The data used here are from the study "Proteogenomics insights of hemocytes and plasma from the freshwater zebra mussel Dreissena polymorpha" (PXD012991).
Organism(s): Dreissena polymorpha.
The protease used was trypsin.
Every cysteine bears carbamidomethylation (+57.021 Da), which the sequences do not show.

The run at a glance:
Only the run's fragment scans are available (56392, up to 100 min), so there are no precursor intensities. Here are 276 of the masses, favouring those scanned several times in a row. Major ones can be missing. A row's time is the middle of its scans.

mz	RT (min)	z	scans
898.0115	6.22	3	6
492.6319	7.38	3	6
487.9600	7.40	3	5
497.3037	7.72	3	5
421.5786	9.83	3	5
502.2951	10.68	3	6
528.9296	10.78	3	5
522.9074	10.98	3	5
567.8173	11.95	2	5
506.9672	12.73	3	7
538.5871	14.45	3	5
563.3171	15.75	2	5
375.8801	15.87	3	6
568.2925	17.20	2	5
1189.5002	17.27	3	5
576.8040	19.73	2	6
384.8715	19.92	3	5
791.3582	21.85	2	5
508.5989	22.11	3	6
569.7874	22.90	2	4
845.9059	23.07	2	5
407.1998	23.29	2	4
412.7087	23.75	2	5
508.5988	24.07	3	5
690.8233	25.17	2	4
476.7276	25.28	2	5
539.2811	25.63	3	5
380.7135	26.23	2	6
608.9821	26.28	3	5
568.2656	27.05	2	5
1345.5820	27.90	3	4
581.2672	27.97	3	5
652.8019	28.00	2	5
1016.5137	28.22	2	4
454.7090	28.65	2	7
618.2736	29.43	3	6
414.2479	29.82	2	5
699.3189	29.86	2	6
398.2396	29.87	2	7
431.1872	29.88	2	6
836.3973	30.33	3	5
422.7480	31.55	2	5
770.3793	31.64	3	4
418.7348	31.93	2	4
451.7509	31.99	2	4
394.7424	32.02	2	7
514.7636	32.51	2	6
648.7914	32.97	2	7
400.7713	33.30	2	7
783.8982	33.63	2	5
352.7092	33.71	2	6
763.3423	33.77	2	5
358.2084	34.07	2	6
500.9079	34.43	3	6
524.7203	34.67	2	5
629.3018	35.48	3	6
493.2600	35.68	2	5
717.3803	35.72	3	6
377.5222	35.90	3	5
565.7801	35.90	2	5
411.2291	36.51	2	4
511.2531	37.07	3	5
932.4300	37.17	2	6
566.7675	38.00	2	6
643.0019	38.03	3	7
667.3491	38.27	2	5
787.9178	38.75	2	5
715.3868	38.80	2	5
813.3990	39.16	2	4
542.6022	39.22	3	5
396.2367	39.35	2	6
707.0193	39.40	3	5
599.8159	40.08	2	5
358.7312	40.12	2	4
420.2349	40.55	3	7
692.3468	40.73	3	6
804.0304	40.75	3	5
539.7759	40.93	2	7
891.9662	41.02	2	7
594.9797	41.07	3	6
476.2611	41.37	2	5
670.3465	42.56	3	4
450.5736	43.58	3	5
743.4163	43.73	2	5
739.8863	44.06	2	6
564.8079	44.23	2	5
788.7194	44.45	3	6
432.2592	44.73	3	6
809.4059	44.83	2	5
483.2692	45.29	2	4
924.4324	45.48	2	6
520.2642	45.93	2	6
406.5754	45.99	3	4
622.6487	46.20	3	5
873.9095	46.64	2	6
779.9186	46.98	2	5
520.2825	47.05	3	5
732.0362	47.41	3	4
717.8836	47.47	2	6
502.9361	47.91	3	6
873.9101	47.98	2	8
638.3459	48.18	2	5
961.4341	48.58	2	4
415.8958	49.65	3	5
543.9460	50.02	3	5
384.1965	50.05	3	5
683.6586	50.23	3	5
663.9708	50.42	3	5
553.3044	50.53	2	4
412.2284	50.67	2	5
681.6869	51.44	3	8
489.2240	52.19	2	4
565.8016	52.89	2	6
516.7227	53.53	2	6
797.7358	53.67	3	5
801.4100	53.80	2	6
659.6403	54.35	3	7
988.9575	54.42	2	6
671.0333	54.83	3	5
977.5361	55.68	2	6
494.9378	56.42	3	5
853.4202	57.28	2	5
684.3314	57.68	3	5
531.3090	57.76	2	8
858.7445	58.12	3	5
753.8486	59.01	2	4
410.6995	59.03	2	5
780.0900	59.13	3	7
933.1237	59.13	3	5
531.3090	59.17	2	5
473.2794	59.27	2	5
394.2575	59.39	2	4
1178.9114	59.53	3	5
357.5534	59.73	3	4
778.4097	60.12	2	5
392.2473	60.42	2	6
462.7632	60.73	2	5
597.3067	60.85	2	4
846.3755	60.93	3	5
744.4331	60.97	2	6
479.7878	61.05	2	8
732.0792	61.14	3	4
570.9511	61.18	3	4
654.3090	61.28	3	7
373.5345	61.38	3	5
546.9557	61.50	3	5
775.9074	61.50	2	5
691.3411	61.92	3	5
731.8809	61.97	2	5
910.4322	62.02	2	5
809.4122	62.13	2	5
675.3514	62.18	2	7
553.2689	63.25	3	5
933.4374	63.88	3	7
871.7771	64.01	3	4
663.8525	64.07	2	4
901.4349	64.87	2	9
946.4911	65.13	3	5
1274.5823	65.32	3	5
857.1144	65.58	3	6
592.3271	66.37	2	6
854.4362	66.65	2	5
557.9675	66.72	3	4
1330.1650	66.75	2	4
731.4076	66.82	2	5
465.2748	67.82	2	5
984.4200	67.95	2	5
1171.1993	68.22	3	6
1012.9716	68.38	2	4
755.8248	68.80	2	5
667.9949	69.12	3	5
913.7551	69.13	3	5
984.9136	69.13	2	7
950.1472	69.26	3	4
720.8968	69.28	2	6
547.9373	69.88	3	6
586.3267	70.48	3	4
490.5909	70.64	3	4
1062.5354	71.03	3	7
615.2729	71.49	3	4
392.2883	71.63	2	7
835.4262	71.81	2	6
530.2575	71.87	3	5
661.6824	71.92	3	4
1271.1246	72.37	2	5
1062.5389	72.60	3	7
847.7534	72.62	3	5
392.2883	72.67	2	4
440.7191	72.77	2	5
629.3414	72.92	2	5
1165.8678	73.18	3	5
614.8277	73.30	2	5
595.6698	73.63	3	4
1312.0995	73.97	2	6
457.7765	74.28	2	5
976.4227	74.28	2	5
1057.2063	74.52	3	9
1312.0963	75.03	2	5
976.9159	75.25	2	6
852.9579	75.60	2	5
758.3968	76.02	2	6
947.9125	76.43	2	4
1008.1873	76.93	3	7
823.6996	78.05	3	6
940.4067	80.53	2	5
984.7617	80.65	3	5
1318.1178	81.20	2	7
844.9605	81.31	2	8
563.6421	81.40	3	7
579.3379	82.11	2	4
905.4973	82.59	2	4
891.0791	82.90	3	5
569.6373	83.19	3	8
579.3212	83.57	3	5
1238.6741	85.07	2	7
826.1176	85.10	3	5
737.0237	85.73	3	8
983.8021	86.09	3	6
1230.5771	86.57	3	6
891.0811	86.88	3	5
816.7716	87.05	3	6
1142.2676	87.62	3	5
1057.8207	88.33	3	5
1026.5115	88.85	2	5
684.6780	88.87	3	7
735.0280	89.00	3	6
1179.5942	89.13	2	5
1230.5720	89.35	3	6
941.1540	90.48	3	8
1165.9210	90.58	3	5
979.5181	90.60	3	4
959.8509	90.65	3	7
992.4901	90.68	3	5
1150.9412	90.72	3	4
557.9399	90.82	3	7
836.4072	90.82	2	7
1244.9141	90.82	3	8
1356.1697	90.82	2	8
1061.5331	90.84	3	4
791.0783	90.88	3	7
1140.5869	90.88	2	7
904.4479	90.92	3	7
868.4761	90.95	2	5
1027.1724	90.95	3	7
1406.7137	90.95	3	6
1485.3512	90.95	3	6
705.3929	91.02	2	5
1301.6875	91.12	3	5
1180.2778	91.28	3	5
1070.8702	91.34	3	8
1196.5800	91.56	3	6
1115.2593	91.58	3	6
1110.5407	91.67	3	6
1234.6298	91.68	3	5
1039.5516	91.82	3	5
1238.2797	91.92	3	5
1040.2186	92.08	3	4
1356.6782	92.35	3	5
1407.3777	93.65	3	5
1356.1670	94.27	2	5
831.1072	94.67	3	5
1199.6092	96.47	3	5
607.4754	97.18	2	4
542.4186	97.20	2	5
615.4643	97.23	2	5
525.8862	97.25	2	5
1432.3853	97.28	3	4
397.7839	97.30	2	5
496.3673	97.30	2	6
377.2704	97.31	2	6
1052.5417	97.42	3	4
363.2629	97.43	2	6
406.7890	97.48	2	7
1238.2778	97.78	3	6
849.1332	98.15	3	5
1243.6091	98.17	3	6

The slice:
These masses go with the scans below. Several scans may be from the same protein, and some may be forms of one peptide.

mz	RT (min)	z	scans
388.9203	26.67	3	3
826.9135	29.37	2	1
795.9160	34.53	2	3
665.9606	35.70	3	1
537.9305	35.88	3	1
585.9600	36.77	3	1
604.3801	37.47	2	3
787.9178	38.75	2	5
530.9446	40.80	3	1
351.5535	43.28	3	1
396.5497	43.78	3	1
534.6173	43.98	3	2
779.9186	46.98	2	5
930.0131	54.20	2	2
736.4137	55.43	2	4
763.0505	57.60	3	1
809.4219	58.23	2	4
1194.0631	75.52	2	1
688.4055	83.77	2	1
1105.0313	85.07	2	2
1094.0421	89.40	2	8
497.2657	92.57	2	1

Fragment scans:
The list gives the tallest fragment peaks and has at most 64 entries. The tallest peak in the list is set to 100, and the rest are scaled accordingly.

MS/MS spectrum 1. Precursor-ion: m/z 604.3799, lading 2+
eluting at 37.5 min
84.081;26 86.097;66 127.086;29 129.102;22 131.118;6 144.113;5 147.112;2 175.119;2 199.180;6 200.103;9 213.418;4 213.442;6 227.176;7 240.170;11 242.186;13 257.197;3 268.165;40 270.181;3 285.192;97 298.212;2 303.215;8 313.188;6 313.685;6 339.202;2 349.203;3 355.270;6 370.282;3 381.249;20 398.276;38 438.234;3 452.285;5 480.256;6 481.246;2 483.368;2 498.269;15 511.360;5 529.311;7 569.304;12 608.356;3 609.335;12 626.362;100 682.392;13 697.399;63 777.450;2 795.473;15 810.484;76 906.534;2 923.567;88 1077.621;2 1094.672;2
Potential peptides:
1. IK[+43.0058]IIAPPERK 90%
Source protein: Actin (DPMN_090958, A0A9D4QYS5)
Peak assignments: y5 626.362; b2 285.192; y8 923.567; y7 810.484; immonium L/I 86.097; y6 697.399; b2-17 268.165; b3 398.276; immonium K-17 84.081; y1-18 129.102; b3-17 381.249; y5-17 609.335; y2 303.215; internal II 227.176; y4 529.311; internal PPER 480.256; internal II-28 199.180; y5^2 313.685; b4 511.360; a2 257.197; y6^2 349.203; a3 370.282; y5-18 608.356; internal IIA 298.212; y8-17 906.534; a4 483.368; y9 1094.672; y1 147.112

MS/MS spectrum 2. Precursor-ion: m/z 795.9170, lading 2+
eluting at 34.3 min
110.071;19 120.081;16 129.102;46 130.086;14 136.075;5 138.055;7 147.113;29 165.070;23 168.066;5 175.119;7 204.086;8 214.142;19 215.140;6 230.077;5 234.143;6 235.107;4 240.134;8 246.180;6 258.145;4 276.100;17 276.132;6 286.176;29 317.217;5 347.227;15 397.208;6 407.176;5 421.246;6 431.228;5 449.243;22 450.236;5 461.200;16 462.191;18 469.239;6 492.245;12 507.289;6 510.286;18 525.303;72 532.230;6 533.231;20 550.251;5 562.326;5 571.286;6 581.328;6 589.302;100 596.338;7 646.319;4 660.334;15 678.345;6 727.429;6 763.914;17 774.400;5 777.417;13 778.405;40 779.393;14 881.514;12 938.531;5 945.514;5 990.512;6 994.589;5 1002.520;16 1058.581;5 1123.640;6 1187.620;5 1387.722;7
Potential peptides:
1. M[+15.9949]QKEITALAPPTM[+15.9949]K 99%
Source protein: Actin (DPMN_090958, A0A9D4QYS5)
Peak assignments: y5 589.302; y5-64 525.303; y1-18 129.102; y1 147.113; internal ITA 286.176; b4 533.231; b2 276.100; precursor-64^2 763.914; b9 1002.520; y6 660.334; y1-17 130.086; y4 492.245; y6-64 596.338; y5-18 571.286; b4-64 469.239; y10 1058.581; y10-64 994.589; b9-64 938.531; y9 945.514; y11 1187.620; b5 646.319

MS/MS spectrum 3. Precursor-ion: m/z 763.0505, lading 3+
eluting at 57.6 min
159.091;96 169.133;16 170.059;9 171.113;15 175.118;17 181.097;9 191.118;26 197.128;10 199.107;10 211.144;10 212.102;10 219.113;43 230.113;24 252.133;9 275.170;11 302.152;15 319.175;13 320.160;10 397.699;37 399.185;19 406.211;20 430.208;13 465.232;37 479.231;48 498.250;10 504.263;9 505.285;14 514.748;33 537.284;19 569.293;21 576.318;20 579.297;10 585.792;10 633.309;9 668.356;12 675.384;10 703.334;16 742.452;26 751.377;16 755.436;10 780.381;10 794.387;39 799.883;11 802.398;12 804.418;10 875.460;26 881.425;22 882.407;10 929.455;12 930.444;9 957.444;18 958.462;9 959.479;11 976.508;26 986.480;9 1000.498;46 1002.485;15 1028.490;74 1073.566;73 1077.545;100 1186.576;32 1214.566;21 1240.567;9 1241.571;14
Potential peptides: unidentified

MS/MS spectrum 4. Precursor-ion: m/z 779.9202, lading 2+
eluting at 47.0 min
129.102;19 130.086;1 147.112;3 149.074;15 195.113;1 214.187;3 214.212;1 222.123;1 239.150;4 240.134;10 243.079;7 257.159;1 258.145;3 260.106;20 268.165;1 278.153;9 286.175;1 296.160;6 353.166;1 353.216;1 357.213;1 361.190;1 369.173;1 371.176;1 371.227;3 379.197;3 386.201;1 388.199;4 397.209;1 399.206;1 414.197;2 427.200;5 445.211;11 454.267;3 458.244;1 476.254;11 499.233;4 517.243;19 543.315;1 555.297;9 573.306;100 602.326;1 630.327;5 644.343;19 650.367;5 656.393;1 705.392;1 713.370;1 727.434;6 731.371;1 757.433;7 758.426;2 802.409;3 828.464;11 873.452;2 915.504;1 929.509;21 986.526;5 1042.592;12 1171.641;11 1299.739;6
Potential peptides:
1. MQKEITALAPPTMK 99%
Source protein: Actin (DPMN_090958, A0A9D4QYS5)
Peak assignments: y5 573.306; y9 929.509; b2 260.106; b4 517.243; y1-18 129.102; y6 644.343; y10 1042.592; y4 476.254; y11 1171.641; y8 828.464; internal KE-18 240.134; y2 278.153; y5-18 555.297; y7 757.433; b2-17 243.079; y12 1299.739; internal PPT 296.160; b9 986.526; y12^2 650.367; b5 630.327; internal PPTM 427.200; b4-18 499.233; b3 388.199; y1 147.112; internal KE 258.145; internal KEI 371.227; b7 802.409; y3 379.197; internal TALA 357.213; y1-17 130.086; b8 915.504; y3-18 361.190; internal ITA 286.175; internal QK 257.159; b6-18 713.370; b8^2 458.244; internal PP 195.113; b3-17 371.176; internal QKE 386.201; b6 731.371; internal ITA-18 268.165; internal ALAP 353.216; y13-18^2 705.392

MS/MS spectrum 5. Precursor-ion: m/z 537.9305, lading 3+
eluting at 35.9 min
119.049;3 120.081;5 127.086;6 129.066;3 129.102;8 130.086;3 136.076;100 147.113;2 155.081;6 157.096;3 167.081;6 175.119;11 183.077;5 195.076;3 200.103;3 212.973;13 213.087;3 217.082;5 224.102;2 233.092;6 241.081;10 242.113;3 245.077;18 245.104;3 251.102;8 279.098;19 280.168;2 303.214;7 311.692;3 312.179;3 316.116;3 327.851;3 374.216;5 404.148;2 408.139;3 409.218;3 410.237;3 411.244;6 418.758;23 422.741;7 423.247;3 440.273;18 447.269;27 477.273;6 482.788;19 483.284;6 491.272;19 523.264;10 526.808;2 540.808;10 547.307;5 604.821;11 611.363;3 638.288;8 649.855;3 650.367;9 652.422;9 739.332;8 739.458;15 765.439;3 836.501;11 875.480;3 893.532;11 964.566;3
Potential peptides:
1. [-17.0265]-QEYDEAGPSIVHRK 99%
Source protein: Actin (DPMN_090958, A0A9D4QYS5)
Peak assignments: immonium Y 136.076; y8^2 447.269; y7^2 418.758; internal YD 279.098; y9^2 482.788; internal DE 245.077; y3 440.273; y6 739.458; y7 836.501; y11^2 604.821; y8 893.532; b2 241.081; y5 652.422; internal YD-28 251.102; y1-18 129.102; y2 303.214; internal GP-28 127.086; internal GP 155.081; y10^2 547.307; internal DE-28 217.082; internal GPS 242.113; a2 213.087; internal AG 129.066; y9 964.566; y3-17 423.247; internal DEA 316.116; y1-17 130.086; internal EYD 408.139; b3 404.148; y1 147.113; internal GPS-18 224.102

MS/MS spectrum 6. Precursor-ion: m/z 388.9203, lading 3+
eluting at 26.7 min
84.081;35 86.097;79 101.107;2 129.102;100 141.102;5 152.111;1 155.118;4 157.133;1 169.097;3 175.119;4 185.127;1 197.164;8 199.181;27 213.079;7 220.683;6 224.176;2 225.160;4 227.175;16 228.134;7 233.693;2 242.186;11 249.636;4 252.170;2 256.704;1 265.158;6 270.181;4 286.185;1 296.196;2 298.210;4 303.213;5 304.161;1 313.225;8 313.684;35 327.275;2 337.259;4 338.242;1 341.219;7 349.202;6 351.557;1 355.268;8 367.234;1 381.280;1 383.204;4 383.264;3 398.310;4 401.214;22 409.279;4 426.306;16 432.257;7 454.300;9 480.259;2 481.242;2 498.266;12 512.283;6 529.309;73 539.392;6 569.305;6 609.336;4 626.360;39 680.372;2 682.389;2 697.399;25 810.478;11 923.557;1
Compared with scan 1, this peptide measures about 43.01 Da lighter. The peaks in common include that scan's y2, y4, y5, y5^2, y6, y6^2, y7 and y8. Shifted by that mass: that scan's b2 to 242.186, b3 to 355.268.
Potential peptides:
1. IKIIAPPERK 98%
Source protein: Actin (DPMN_090958, A0A9D4QYS5)
Peak assignments: y1-18 129.102; immonium L/I 86.097; y4 529.309; y5 626.360; y5^2 313.684; immonium K-17 84.081; internal II-28 199.181; y6 697.399; internal KIIA 426.306; internal II 227.175; b2 242.186; y7 810.478; b3 355.268; y3 432.257; b5 539.392; y4^2 265.158; y4-17 512.283; y6^2 349.202; y2 303.213; internal AP-28 141.102; y5-17 609.336; b3-18 337.259; internal PER 383.204; b2-17 225.160; internal IIA 298.210; internal AP 169.097; b2-18 224.176; a3 327.275; internal PPER 480.259; immonium K 101.107; y6-17 680.372; internal IA 185.127; y2-17 286.185; y8 923.557; y2^2 152.111; b3-17 338.242; internal IA-28 157.133

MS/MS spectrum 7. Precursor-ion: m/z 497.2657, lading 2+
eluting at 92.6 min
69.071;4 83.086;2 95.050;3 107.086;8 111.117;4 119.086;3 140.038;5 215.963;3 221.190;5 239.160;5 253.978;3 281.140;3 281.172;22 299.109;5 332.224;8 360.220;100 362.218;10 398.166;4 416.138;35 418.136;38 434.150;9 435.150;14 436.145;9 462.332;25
Potential peptides: no confident match

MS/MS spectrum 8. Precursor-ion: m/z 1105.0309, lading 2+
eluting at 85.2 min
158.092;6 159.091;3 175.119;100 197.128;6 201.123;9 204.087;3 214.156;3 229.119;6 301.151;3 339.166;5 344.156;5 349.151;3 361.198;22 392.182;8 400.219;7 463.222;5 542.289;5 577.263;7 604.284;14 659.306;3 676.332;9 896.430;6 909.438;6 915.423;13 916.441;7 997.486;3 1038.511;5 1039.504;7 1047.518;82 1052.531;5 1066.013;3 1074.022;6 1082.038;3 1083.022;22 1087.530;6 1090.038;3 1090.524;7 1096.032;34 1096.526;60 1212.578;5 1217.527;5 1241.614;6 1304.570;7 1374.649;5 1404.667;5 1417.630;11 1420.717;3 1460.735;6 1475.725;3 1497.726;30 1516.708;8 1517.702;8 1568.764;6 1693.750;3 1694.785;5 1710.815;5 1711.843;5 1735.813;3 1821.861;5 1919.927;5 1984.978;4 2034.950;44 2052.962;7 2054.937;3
Potential peptides: no confident match

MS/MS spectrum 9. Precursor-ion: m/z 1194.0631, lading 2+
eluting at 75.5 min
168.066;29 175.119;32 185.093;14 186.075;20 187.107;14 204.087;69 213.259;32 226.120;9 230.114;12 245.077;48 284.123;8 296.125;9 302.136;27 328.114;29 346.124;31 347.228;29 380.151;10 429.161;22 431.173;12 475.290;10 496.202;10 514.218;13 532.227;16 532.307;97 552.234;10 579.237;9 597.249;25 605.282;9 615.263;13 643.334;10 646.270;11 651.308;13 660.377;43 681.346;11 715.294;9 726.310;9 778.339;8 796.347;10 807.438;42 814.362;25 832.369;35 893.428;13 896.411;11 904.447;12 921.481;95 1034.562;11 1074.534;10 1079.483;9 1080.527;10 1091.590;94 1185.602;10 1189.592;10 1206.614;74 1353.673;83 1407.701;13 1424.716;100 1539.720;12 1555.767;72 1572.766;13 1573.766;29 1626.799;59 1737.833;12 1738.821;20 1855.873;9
Potential peptides:
1. SVDETTQAMAFDGINFQGQSLK 99%
Source protein: Splicing factor U2AF subunit (DPMN_024274, A0A9D4RC58)
Peak assignments: y13 1424.716; y5 532.307; y8 921.481; y10 1091.590; y12 1353.673; y11 1206.614; y14 1555.767; y15 1626.799; internal DE 245.077; y6 660.377; y7 807.438; b8 832.369; internal DET 346.124; internal DET-18 328.114; y3 347.228; b3 302.136; b8-18 814.362; b5 532.227; b2 187.107; y13-17 1407.701; b6-18 615.263; b5-18 514.218; b4 431.173; y8-17 904.447; y16-17 1737.833; internal TQ 230.114; y9 1034.562; y11-17 1189.592; y6-17 643.334; y4 475.290; y17 1855.873; b3-18 284.123

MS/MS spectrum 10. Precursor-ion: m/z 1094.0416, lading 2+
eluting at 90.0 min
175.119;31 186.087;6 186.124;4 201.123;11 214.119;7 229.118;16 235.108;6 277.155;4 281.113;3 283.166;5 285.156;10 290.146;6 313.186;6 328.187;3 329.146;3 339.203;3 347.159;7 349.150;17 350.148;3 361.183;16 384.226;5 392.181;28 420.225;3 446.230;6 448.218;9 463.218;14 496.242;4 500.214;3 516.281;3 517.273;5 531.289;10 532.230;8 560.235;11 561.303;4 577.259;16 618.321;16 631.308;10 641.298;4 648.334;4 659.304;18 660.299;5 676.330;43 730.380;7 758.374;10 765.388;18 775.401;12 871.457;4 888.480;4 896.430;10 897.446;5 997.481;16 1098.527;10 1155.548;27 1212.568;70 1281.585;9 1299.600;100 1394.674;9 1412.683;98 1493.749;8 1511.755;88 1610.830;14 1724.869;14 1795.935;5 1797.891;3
Potential peptides:
1. DLYANVVLSGGTTMFSGIADR 99%
Source protein: Actin (DPMN_090958, A0A9D4QYS5)
Peak assignments: y13 1299.600; y14 1412.683; y15 1511.755; y12 1212.568; b6 676.330; y1 175.119; b3 392.181; y11 1155.548; y7 765.388; b6-17 659.304; internal YAN 349.150; y3 361.183; y9 997.481; b2 229.118; y6 618.321; b5 577.259; y17 1724.869; b4 463.218; y16 1610.830; b7 775.401; a2 201.123; b5-17 560.235; internal ANV 285.156; y8 896.430; y5 531.289; y10 1098.527; b7-17 758.374; y14-18 1394.674; internal YANV 448.218; y13-18 1281.585; y15-18 1493.749; internal NV 214.119; internal AN 186.087; y2 290.146; internal NVV 313.186; internal YA 235.108; internal ANVV 384.226; a6 648.334; b8-17 871.457; y13-18^2 641.298; internal LY 277.155; internal NV-28 186.124; b8 888.480

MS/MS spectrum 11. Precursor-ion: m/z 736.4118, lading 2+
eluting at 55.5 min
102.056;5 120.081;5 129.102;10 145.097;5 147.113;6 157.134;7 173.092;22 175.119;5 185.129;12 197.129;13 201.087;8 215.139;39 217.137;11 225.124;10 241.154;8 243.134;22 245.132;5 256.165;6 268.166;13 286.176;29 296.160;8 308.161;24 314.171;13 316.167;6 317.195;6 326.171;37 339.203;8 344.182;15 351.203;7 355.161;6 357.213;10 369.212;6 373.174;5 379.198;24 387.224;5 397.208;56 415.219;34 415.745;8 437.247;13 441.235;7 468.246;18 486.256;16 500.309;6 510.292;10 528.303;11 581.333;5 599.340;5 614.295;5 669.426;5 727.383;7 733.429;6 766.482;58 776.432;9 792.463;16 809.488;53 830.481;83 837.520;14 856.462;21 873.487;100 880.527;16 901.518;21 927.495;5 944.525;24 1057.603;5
Potential peptides:
1. EITALAPPTM[+15.9949]K[+43.0058]IK 85%
2. anything else 15%
Source protein: Actin (DPMN_090958, A0A9D4QYS5)
Peak assignments: y7 873.487; b4-18 397.208; y7-64 809.488; a2 215.139; b3-18 326.171; b4 415.219; internal ITA 286.176; y8 944.525; b2 243.134; internal TA 173.092; y7-17 856.462; y8-64 880.527; b3 344.182; y7^2 437.247; internal ITA-18 268.166; internal AL 185.129; b5 528.303; internal TALA 357.213; b2-18 225.124; b5-18 510.292; y1-18 129.102; y6 776.432; internal PPT 296.160; internal PPTM[+15.9949]K[+43.0058]I 727.383; internal AL-28 157.134; a5 500.309; internal ALA 256.165; y1 147.113; b6-18 581.333; internal PPTM[+15.9949]K[+43.0058] 614.295; a1 102.056; internal TA-28 145.097; y8-17 927.495; y9 1057.603; a4 387.224; b6 599.340

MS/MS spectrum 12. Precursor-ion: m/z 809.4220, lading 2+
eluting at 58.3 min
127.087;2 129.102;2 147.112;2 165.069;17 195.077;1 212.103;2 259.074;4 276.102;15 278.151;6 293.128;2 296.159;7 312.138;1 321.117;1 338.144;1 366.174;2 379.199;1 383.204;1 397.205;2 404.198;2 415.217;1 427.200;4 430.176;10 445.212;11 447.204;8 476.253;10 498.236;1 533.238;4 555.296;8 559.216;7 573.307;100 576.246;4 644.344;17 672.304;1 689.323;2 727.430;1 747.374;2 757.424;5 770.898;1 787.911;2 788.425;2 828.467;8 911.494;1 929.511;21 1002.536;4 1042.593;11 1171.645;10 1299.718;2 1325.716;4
Compared with scan 4, this peptide measures about 59.00 Da heavier. Shared peaks include that scan's y4, y5, y6, y7, y8, y9, y10 and y11. Shifted by that mass: scan 4's b3 to 447.204, b4 to 576.246, b5 to 689.323.
Potential peptides:
1. M[+15.9949]QK[+43.0058]EITALAPPTMK 90%
Source protein: Actin (DPMN_090958, A0A9D4QYS5)
Peak assignments: y5 573.307; y9 929.511; y6 644.344; b2 276.102; y10 1042.593; y11 1171.645; y4 476.253; b3-17 430.176; y5-18 555.296; y8 828.467; b3 447.204; internal PPT 296.159; b4-17 559.216; y2 278.151; y7 757.424; internal PPTM 427.200; b2-17 259.074; y12-17 1325.716; b4 576.246; b2-64 212.103; y1-18 129.102; b5 689.323; y1 147.112; y3 379.199; b5-17 672.304; y9-18 911.494; b3-64 383.204; internal EITA 415.217

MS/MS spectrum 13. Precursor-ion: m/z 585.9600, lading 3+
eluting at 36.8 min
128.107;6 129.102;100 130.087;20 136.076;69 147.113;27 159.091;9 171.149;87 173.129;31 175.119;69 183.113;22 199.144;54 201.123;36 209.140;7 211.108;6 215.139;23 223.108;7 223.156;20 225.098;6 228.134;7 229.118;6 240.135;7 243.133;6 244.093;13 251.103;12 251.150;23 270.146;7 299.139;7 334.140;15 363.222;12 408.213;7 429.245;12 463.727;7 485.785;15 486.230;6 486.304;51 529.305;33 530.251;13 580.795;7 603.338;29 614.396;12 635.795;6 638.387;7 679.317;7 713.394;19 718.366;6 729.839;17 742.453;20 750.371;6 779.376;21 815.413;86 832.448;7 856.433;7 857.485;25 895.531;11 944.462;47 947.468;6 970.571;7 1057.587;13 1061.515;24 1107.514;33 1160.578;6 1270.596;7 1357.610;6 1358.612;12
Potential peptides:
1. VVVTSYYEPDKYHR 99%
Source protein: Splicing factor U2AF subunit (DPMN_024274, A0A9D4RC58)
Peak assignments: a2 171.149; y6 815.413; immonium Y 136.076; y1 175.119; b2 199.144; y7 944.462; internal VT 201.123; y8 1107.514; internal VT-28 173.129; y4 603.338; internal VT-18 183.113; y12^2 779.376; y11^2 729.839; internal SY 251.103; y9 1270.596; internal SY-28 223.108; y10^2 679.317; y7-18^2 463.727; y6^2 408.213; y10 1357.610; y9^2 635.795; y5 718.366

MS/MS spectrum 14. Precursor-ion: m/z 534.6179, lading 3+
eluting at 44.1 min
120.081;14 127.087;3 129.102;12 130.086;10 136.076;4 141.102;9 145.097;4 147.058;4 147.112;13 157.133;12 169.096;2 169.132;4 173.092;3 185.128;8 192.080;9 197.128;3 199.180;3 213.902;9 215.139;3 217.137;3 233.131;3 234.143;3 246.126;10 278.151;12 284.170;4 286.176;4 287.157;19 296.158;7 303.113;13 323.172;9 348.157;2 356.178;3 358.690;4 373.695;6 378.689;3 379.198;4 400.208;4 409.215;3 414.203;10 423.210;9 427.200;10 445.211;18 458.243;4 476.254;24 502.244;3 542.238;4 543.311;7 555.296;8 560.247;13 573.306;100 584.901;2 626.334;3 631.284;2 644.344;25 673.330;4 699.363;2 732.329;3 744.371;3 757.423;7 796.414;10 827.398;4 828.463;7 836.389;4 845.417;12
Compared with scan 12, the neutral mass is about 16.00 Da lighter. Recurring here: scan 12's y1, y2, y3, y4, y5, y6, y7 and y8. Moved by the same mass: that scan's b4 to 560.247, b5 to 673.330.
Potential peptides:
1. [+43.0058]-MQKEITALAPPTMK 75%
2. MQK[+43.0058]EITALAPPTMK 10%
3. anything else 15%
Source protein: Actin (DPMN_090958, A0A9D4QYS5)
Peak assignments (best match): y5 573.306; y6 644.344; y4 476.254; y5^2 287.157; b2 303.113; y1 147.112; b4 560.247; y1-18 129.102; internal AL-28 157.133; b7 845.417; y2 278.151; b7-18^2 414.203; internal PPTM 427.200; y1-17 130.086; internal AP-28 141.102; b7^2 423.210; y5-18 555.296; internal AL 185.128; y7 757.423; internal PPT 296.158; y8 828.463; a1 147.058; internal TA-28 145.097; b5 673.330; y4-18 458.243; y3 379.198; b7-18 827.398; b4-18 542.238; internal ITA 286.176; internal IT-18 197.128; b6-18^2 378.689; internal IT 215.139; internal TA 173.092; y6-18 626.334; internal AP 169.096

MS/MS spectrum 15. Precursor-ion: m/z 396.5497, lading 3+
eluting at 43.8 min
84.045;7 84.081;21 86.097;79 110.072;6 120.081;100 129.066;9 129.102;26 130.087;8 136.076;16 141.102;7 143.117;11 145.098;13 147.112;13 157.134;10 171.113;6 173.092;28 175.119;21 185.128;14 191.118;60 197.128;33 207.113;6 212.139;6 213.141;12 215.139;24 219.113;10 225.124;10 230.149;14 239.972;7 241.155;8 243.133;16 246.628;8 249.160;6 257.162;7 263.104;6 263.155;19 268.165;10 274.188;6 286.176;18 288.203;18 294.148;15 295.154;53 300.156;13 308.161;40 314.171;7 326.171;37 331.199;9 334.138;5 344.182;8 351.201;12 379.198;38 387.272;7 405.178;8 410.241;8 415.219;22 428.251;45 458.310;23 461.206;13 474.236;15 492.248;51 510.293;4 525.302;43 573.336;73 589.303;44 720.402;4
Against scan 2, this peptide measures about 403.19 Da lighter. Recurring here: scan 2's y1, y4 and y5. Moved by the same mass: that scan's b5 to 243.133 (b2 here).
Potential peptides:
1. EITALAPPTM[+15.9949]K 99%
Source protein: Actin (DPMN_090958, A0A9D4QYS5)
Peak assignments: immonium L/I 86.097; y5^2 295.154; y4 492.248; y4-64 428.251; y5 589.303; y5-64 525.302; b3-18 326.171; y1-18 129.102; a2 215.139; b4 415.219; immonium K-17 84.081; y5-64^2 263.155; internal ITA 286.176; b2 243.133; y4-18 474.236; y2 294.148; y2-64 230.149; y1 147.112; b2-18 225.124; internal ITA-18 268.165; y3-64 331.199; b3 344.182; y4^2 246.628; y1-17 130.087; immonium E-18 84.045; b5-18 510.293

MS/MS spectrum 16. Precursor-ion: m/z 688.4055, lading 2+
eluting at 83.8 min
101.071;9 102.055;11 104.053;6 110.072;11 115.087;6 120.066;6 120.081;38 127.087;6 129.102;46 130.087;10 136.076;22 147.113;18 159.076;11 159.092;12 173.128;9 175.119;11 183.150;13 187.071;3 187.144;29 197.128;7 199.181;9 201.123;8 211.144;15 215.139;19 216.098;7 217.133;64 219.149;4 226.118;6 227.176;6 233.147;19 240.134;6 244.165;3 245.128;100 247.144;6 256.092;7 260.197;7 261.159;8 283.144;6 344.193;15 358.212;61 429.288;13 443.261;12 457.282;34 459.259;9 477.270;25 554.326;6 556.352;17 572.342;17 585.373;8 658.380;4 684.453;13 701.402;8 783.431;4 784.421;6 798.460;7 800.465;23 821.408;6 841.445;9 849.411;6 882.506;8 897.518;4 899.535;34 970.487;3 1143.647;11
Potential peptides:
1. TNKPLFVVPFLT 99%
Source protein: Peptidase C45 hydrolase domain-containing protein (DPMN_079919, A0A9D3YT03)
Peak assignments: internal PLF 358.212; immonium F 120.081; b8 899.535; internal PLFV 457.282; y4 477.270; b7 800.465; y2-18 215.139; y2 233.147; b10^2 572.342; internal PLFVV 556.352; b3 344.193; b10 1143.647; y1-18 102.055; y4-18 459.259; b6 701.402; b8-17 882.506; b2 216.098; b5 554.326; y1 120.066; b7-17 783.431

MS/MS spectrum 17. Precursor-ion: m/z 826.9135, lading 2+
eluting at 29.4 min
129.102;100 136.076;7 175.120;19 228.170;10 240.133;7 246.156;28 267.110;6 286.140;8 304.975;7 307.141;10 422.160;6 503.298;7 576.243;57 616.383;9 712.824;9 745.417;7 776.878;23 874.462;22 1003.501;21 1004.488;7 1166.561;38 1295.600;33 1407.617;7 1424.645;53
Potential peptides:
1. VKEEYEEELKEAR with an M+1 precursor 99%
Source protein: IF rod domain-containing protein (DPMN_148572, A0A9D4FB47)
Peak assignments: y11 1424.645; y9 1166.561; y10 1295.600; y2 246.156; y12^2 776.878; y7 874.462; y8 1003.501; y1 175.120; b2 228.170; y11^2 712.824; y5 616.383; y11-17 1407.617; y6 745.417; y4 503.298; immonium Y 136.076

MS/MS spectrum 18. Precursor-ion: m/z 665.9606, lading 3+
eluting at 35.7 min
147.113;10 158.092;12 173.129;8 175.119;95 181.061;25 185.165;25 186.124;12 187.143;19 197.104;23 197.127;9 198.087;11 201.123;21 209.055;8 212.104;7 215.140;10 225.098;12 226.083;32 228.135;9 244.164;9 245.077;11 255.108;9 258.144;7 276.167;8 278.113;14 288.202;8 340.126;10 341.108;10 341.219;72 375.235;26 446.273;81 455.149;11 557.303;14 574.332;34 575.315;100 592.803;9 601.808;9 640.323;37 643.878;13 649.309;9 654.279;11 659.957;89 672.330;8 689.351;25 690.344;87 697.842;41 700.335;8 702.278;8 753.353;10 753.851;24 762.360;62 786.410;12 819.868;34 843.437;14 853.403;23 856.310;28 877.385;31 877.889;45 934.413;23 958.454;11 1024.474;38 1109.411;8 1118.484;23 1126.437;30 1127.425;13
Potential peptides:
1. QNDDEDRVGNYDEASIR 99%
Source protein: Zasp-like motif domain-containing protein (DPMN_024817, A0A9D4LQ89)
Peak assignments: y5 575.315; y1 175.119; precursor-18^3 659.957; y6 690.344; y4 446.273; y13^2 762.360; y15^2 iso1 877.889; y12^2 697.842; y9 1024.474; y11^2 640.323; y14^2 819.868; b2-17 226.083; y15^2 877.385; b10-17 1126.437; b7-17 856.310; y3 375.235; y13-17^2 753.851; y16^2 934.413; y7 853.403; internal SI 201.123; y5-18 557.303; internal NY 278.113; b2-18 225.098; y1-17 158.092; b4-18 455.149; internal DE 245.077; b3-17 341.108; y13-18^2 753.353; b3-18 340.126; b12-18^2 702.278; y6-18 672.330; internal SI-28 173.129; y2 288.202

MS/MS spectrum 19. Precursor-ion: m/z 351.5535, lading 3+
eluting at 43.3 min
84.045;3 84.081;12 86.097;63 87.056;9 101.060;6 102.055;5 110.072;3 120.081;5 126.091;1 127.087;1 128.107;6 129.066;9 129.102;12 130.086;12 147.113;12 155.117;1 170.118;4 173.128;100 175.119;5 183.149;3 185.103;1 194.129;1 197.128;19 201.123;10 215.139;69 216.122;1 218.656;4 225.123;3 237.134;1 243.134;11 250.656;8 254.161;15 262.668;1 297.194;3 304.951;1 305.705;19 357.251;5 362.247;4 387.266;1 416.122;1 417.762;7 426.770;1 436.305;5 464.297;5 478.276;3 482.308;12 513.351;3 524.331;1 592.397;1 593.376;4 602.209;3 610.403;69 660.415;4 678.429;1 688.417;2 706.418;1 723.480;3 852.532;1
Potential peptides:
1. SLEIPRPIK 99%
Source protein: Splicing factor U2AF subunit (DPMN_024274, A0A9D4RC58)
Peak assignments: a2 173.128; internal LE-28 215.139; y5 610.403; immonium L/I 86.097; y5^2 305.705; internal PR 254.161; y1-17 130.086; immonium K-17 84.081; y1-18 129.102; y1 147.113; internal LE 243.134; b2 201.123; y7-18^2 417.762; y3 357.251; internal IPRP 464.297; immonium E 102.055; y5-17 593.376; y6^2 362.247; y4 513.351; immonium E-18 84.045; y6 723.480; internal LE-18 225.123; y5-17^2 297.194; y7^2 426.770; y7 852.532

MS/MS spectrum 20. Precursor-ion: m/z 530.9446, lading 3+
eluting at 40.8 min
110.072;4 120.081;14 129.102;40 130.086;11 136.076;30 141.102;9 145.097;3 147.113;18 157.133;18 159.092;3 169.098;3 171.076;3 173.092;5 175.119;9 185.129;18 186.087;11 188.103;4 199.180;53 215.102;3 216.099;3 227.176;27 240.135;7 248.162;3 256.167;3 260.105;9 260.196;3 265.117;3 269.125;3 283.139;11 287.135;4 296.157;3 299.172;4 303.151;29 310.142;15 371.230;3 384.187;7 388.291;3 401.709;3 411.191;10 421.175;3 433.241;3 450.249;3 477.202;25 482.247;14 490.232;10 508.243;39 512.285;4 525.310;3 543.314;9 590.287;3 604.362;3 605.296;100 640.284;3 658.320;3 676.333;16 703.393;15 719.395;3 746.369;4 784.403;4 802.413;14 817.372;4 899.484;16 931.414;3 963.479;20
Relative to scan 4, this peptide measures about 31.99 Da heavier. Recurring here: scan 4's b2, b7 and y1. Shifted by that mass: scan 4's y2 to 310.142, y3 to 411.191, y4 to 508.243, y5 to 605.296, y6 to 676.333.
Potential peptides:
1. MQKEITALAPPTM[+31.9898]K 90%
Source protein: Actin (DPMN_090958, A0A9D4QYS5)
Peak assignments: y5 605.296; y1-18 129.102; y4 508.243; y5^2 303.151; y1 147.113; y6 676.333; y2 310.142; b7 802.413; y1-17 130.086; y3 411.191; y4-18 490.232; b2 260.105; b7-18 784.403; b7^2 401.709; internal PPT 296.157; y6-18 658.320; internal KEI 371.230; internal ALA 256.167

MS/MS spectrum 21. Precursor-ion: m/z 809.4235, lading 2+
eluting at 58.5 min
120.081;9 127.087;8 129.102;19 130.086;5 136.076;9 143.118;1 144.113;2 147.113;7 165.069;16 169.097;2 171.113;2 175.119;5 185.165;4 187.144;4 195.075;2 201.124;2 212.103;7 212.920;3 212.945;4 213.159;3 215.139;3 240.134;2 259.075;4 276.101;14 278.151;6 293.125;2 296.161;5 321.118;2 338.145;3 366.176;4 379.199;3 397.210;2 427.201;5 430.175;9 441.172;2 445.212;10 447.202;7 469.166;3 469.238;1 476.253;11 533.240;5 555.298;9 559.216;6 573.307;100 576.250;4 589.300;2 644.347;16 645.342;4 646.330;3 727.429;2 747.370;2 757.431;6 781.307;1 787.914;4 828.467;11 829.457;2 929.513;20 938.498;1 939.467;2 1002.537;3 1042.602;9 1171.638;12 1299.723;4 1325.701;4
The same precursor as scan 12 and at about the same time. The peaks in common include scan 12's y4, y5, y6, y7, y8, y9, y10 and y11.
Potential peptides:
1. M[+15.9949]QK[+43.0058]EITALAPPTMK 90%
Source protein: Actin (DPMN_090958, A0A9D4QYS5)
Peak assignments: y5 573.307; y9 929.513; y1-18 129.102; y6 644.347; b2 276.101; y11 1171.638; y4 476.253; y8 828.467; b3-17 430.175; y5-18 555.298; y10 1042.602; b2-64 212.103; y1 147.113; b3 447.202; y2 278.151; y7 757.431; b4-17 559.216; internal PPT 296.161; y1-17 130.086; internal PPTM 427.201; y12-17 1325.701; internal IT-28 187.144; b2-17 259.075; b4 576.250; y3 379.199; internal IT 215.139; internal AP 169.097

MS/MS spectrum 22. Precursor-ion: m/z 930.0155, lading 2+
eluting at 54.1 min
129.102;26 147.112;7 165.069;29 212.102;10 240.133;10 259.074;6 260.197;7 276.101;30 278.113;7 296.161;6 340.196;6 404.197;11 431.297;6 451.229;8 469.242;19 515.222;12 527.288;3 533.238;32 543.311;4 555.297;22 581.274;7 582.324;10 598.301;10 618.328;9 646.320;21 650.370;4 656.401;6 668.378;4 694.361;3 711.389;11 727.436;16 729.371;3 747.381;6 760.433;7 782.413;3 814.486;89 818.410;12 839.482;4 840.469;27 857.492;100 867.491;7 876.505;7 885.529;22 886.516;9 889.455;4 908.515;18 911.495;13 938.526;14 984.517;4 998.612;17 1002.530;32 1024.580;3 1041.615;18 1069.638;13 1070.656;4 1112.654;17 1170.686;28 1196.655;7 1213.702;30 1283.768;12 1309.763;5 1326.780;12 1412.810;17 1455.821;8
Against scan 2, the neutral mass is about 268.20 Da heavier. The peaks in common include that scan's b2, b4, b5, b9 and y1. Moved by the same mass: scan 2's y4 to 760.433 (y6 here), y5 to 857.492 (y7 here), y9 to 1213.702 (y11 here), y10 to 1326.780 (y12 here), y11 to 1455.821 (y13 here).
Potential peptides:
1. M[+15.9949]QKEITALAPPTMK[+43.0058]IK 90%
Source protein: Actin (DPMN_090958, A0A9D4QYS5)
Peak assignments: y7 857.492; b9 1002.530; b4 533.238; b2 276.101; y11 1213.702; y7-17 840.469; y1-18 129.102; b5 646.320; b4-64 469.242; y9 1041.615; y10 1112.654; b9-64 938.526; y8-17 911.495; b7 818.410; b4-18 515.222; y12 1326.780; internal PPTMK[+43.0058]I 711.389; b3 404.197; b5-64 582.324; internal PPTMK[+43.0058] 598.301; b2-64 212.102; a5 618.328; y13 1455.821; y6 760.433; y2 260.197; b8-64 867.491; y1 147.112; internal PPT 296.161; b3-64 340.196; b2-17 259.074; b6 747.381; y3 431.297; y12-17 1309.763; b9-18 984.517; y7-18 839.482; y9-17 1024.580; b6-18 729.371

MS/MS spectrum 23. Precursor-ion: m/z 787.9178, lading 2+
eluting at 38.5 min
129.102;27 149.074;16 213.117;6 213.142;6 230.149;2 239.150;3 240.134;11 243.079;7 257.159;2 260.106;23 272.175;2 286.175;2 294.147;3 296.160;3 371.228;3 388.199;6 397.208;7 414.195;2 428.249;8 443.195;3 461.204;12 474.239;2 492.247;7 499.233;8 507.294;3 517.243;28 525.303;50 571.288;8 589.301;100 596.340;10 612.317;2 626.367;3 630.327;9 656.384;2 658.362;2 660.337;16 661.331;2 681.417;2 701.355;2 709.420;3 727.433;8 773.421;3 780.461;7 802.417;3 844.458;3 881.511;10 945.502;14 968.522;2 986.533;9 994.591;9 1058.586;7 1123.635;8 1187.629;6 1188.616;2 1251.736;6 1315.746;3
Against scan 2, the neutral mass is about 16.00 Da lighter. Recurring here: scan 2's y4, y5, y6, y9, y10 and y11. Moved by the same mass: scan 2's b2 to 260.106, b4 to 517.243, b5 to 630.327, b9 to 986.533.
Potential peptides:
1. MQKEITALAPPTM[+15.9949]K 99%
Source protein: Actin (DPMN_090958, A0A9D4QYS5)
Peak assignments: y5 589.301; y5-64 525.303; b4 517.243; y1-18 129.102; b2 260.106; y6 660.337; y9 945.502; y6-64 596.340; y9-64 881.511; y10-64 994.591; b9 986.533; b5 630.327; b4-18 499.233; y11-64 1123.635; y4-64 428.249; y5-18 571.288; b2-17 243.079; y8-64 780.461; y10 1058.586; y4 492.247; y11 1187.629; b3 388.199; y12-64 1251.736; y12-64^2 626.367; y8 844.458; y2 294.147; y7 773.421; y7-64 709.420; internal KEI 371.228; b7 802.417; internal PPT 296.160; internal PPTM[+15.9949] 443.195; internal QK 257.159; y12^2 658.362; b9-18 968.522; y4-18 474.239; internal ITA 286.175; b5-18 612.317; y2-64 230.149

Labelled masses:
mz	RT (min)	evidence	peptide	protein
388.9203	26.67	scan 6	IKIIAPPERK	Actin (A0A9D4QYS5)
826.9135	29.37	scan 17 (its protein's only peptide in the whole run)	VKEEYEEELKEAR with an M+1 precursor	IF rod domain-containing protein (A0A9D4FB47) (rests on one peptide)
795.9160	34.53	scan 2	M[+15.9949]QKEITALAPPTM[+15.9949]K	Actin (A0A9D4QYS5)
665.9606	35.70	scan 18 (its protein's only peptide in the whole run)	QNDDEDRVGNYDEASIR	Zasp-like motif domain-containing protein (A0A9D4LQ89) (rests on one peptide)
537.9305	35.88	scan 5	[-17.0265]-QEYDEAGPSIVHRK	Actin (A0A9D4QYS5)
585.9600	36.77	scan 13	VVVTSYYEPDKYHR	Splicing factor U2AF subunit (A0A9D4RC58)
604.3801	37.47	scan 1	IK[+43.0058]IIAPPERK	Actin (A0A9D4QYS5)
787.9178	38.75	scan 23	MQKEITALAPPTM[+15.9949]K	Actin (A0A9D4QYS5)
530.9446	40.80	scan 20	MQKEITALAPPTM[+31.9898]K	Actin (A0A9D4QYS5)
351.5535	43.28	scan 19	SLEIPRPIK	Splicing factor U2AF subunit (A0A9D4RC58)
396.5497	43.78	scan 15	EITALAPPTM[+15.9949]K	Actin (A0A9D4QYS5)
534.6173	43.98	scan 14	[+43.0058]-MQKEITALAPPTMK (site uncertain)	Actin (A0A9D4QYS5)
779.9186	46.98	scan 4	MQKEITALAPPTMK	Actin (A0A9D4QYS5)
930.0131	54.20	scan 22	M[+15.9949]QKEITALAPPTMK[+43.0058]IK	Actin (A0A9D4QYS5)
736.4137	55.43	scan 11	EITALAPPTM[+15.9949]K[+43.0058]IK	Actin (A0A9D4QYS5)
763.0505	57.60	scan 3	no label	-
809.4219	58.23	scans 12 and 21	M[+15.9949]QK[+43.0058]EITALAPPTMK	Actin (A0A9D4QYS5)
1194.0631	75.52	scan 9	SVDETTQAMAFDGINFQGQSLK	Splicing factor U2AF subunit (A0A9D4RC58)
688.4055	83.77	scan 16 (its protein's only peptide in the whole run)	TNKPLFVVPFLT	Peptidase C45 hydrolase domain-containing protein (A0A9D3YT03) (rests on one peptide)
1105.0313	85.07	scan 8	no label	-
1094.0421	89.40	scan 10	DLYANVVLSGGTTMFSGIADR	Actin (A0A9D4QYS5)
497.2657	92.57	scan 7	no label	-

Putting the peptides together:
- Scans 1, 2, 4, 5, 6, 10, 11, 12, 14, 15, 20, 21, 22 and 23: 7 peptides of Actin (DPMN_090958, A0A9D4QYS5). These scans cover residues 293-337 and 361-374 of its 376 residues.
- Scans 9, 13 and 19: 3 peptides of Splicing factor U2AF subunit (DPMN_024274, A0A9D4RC58). These scans cover residues 187-208, 390-398 and 434-447 of its 450 residues.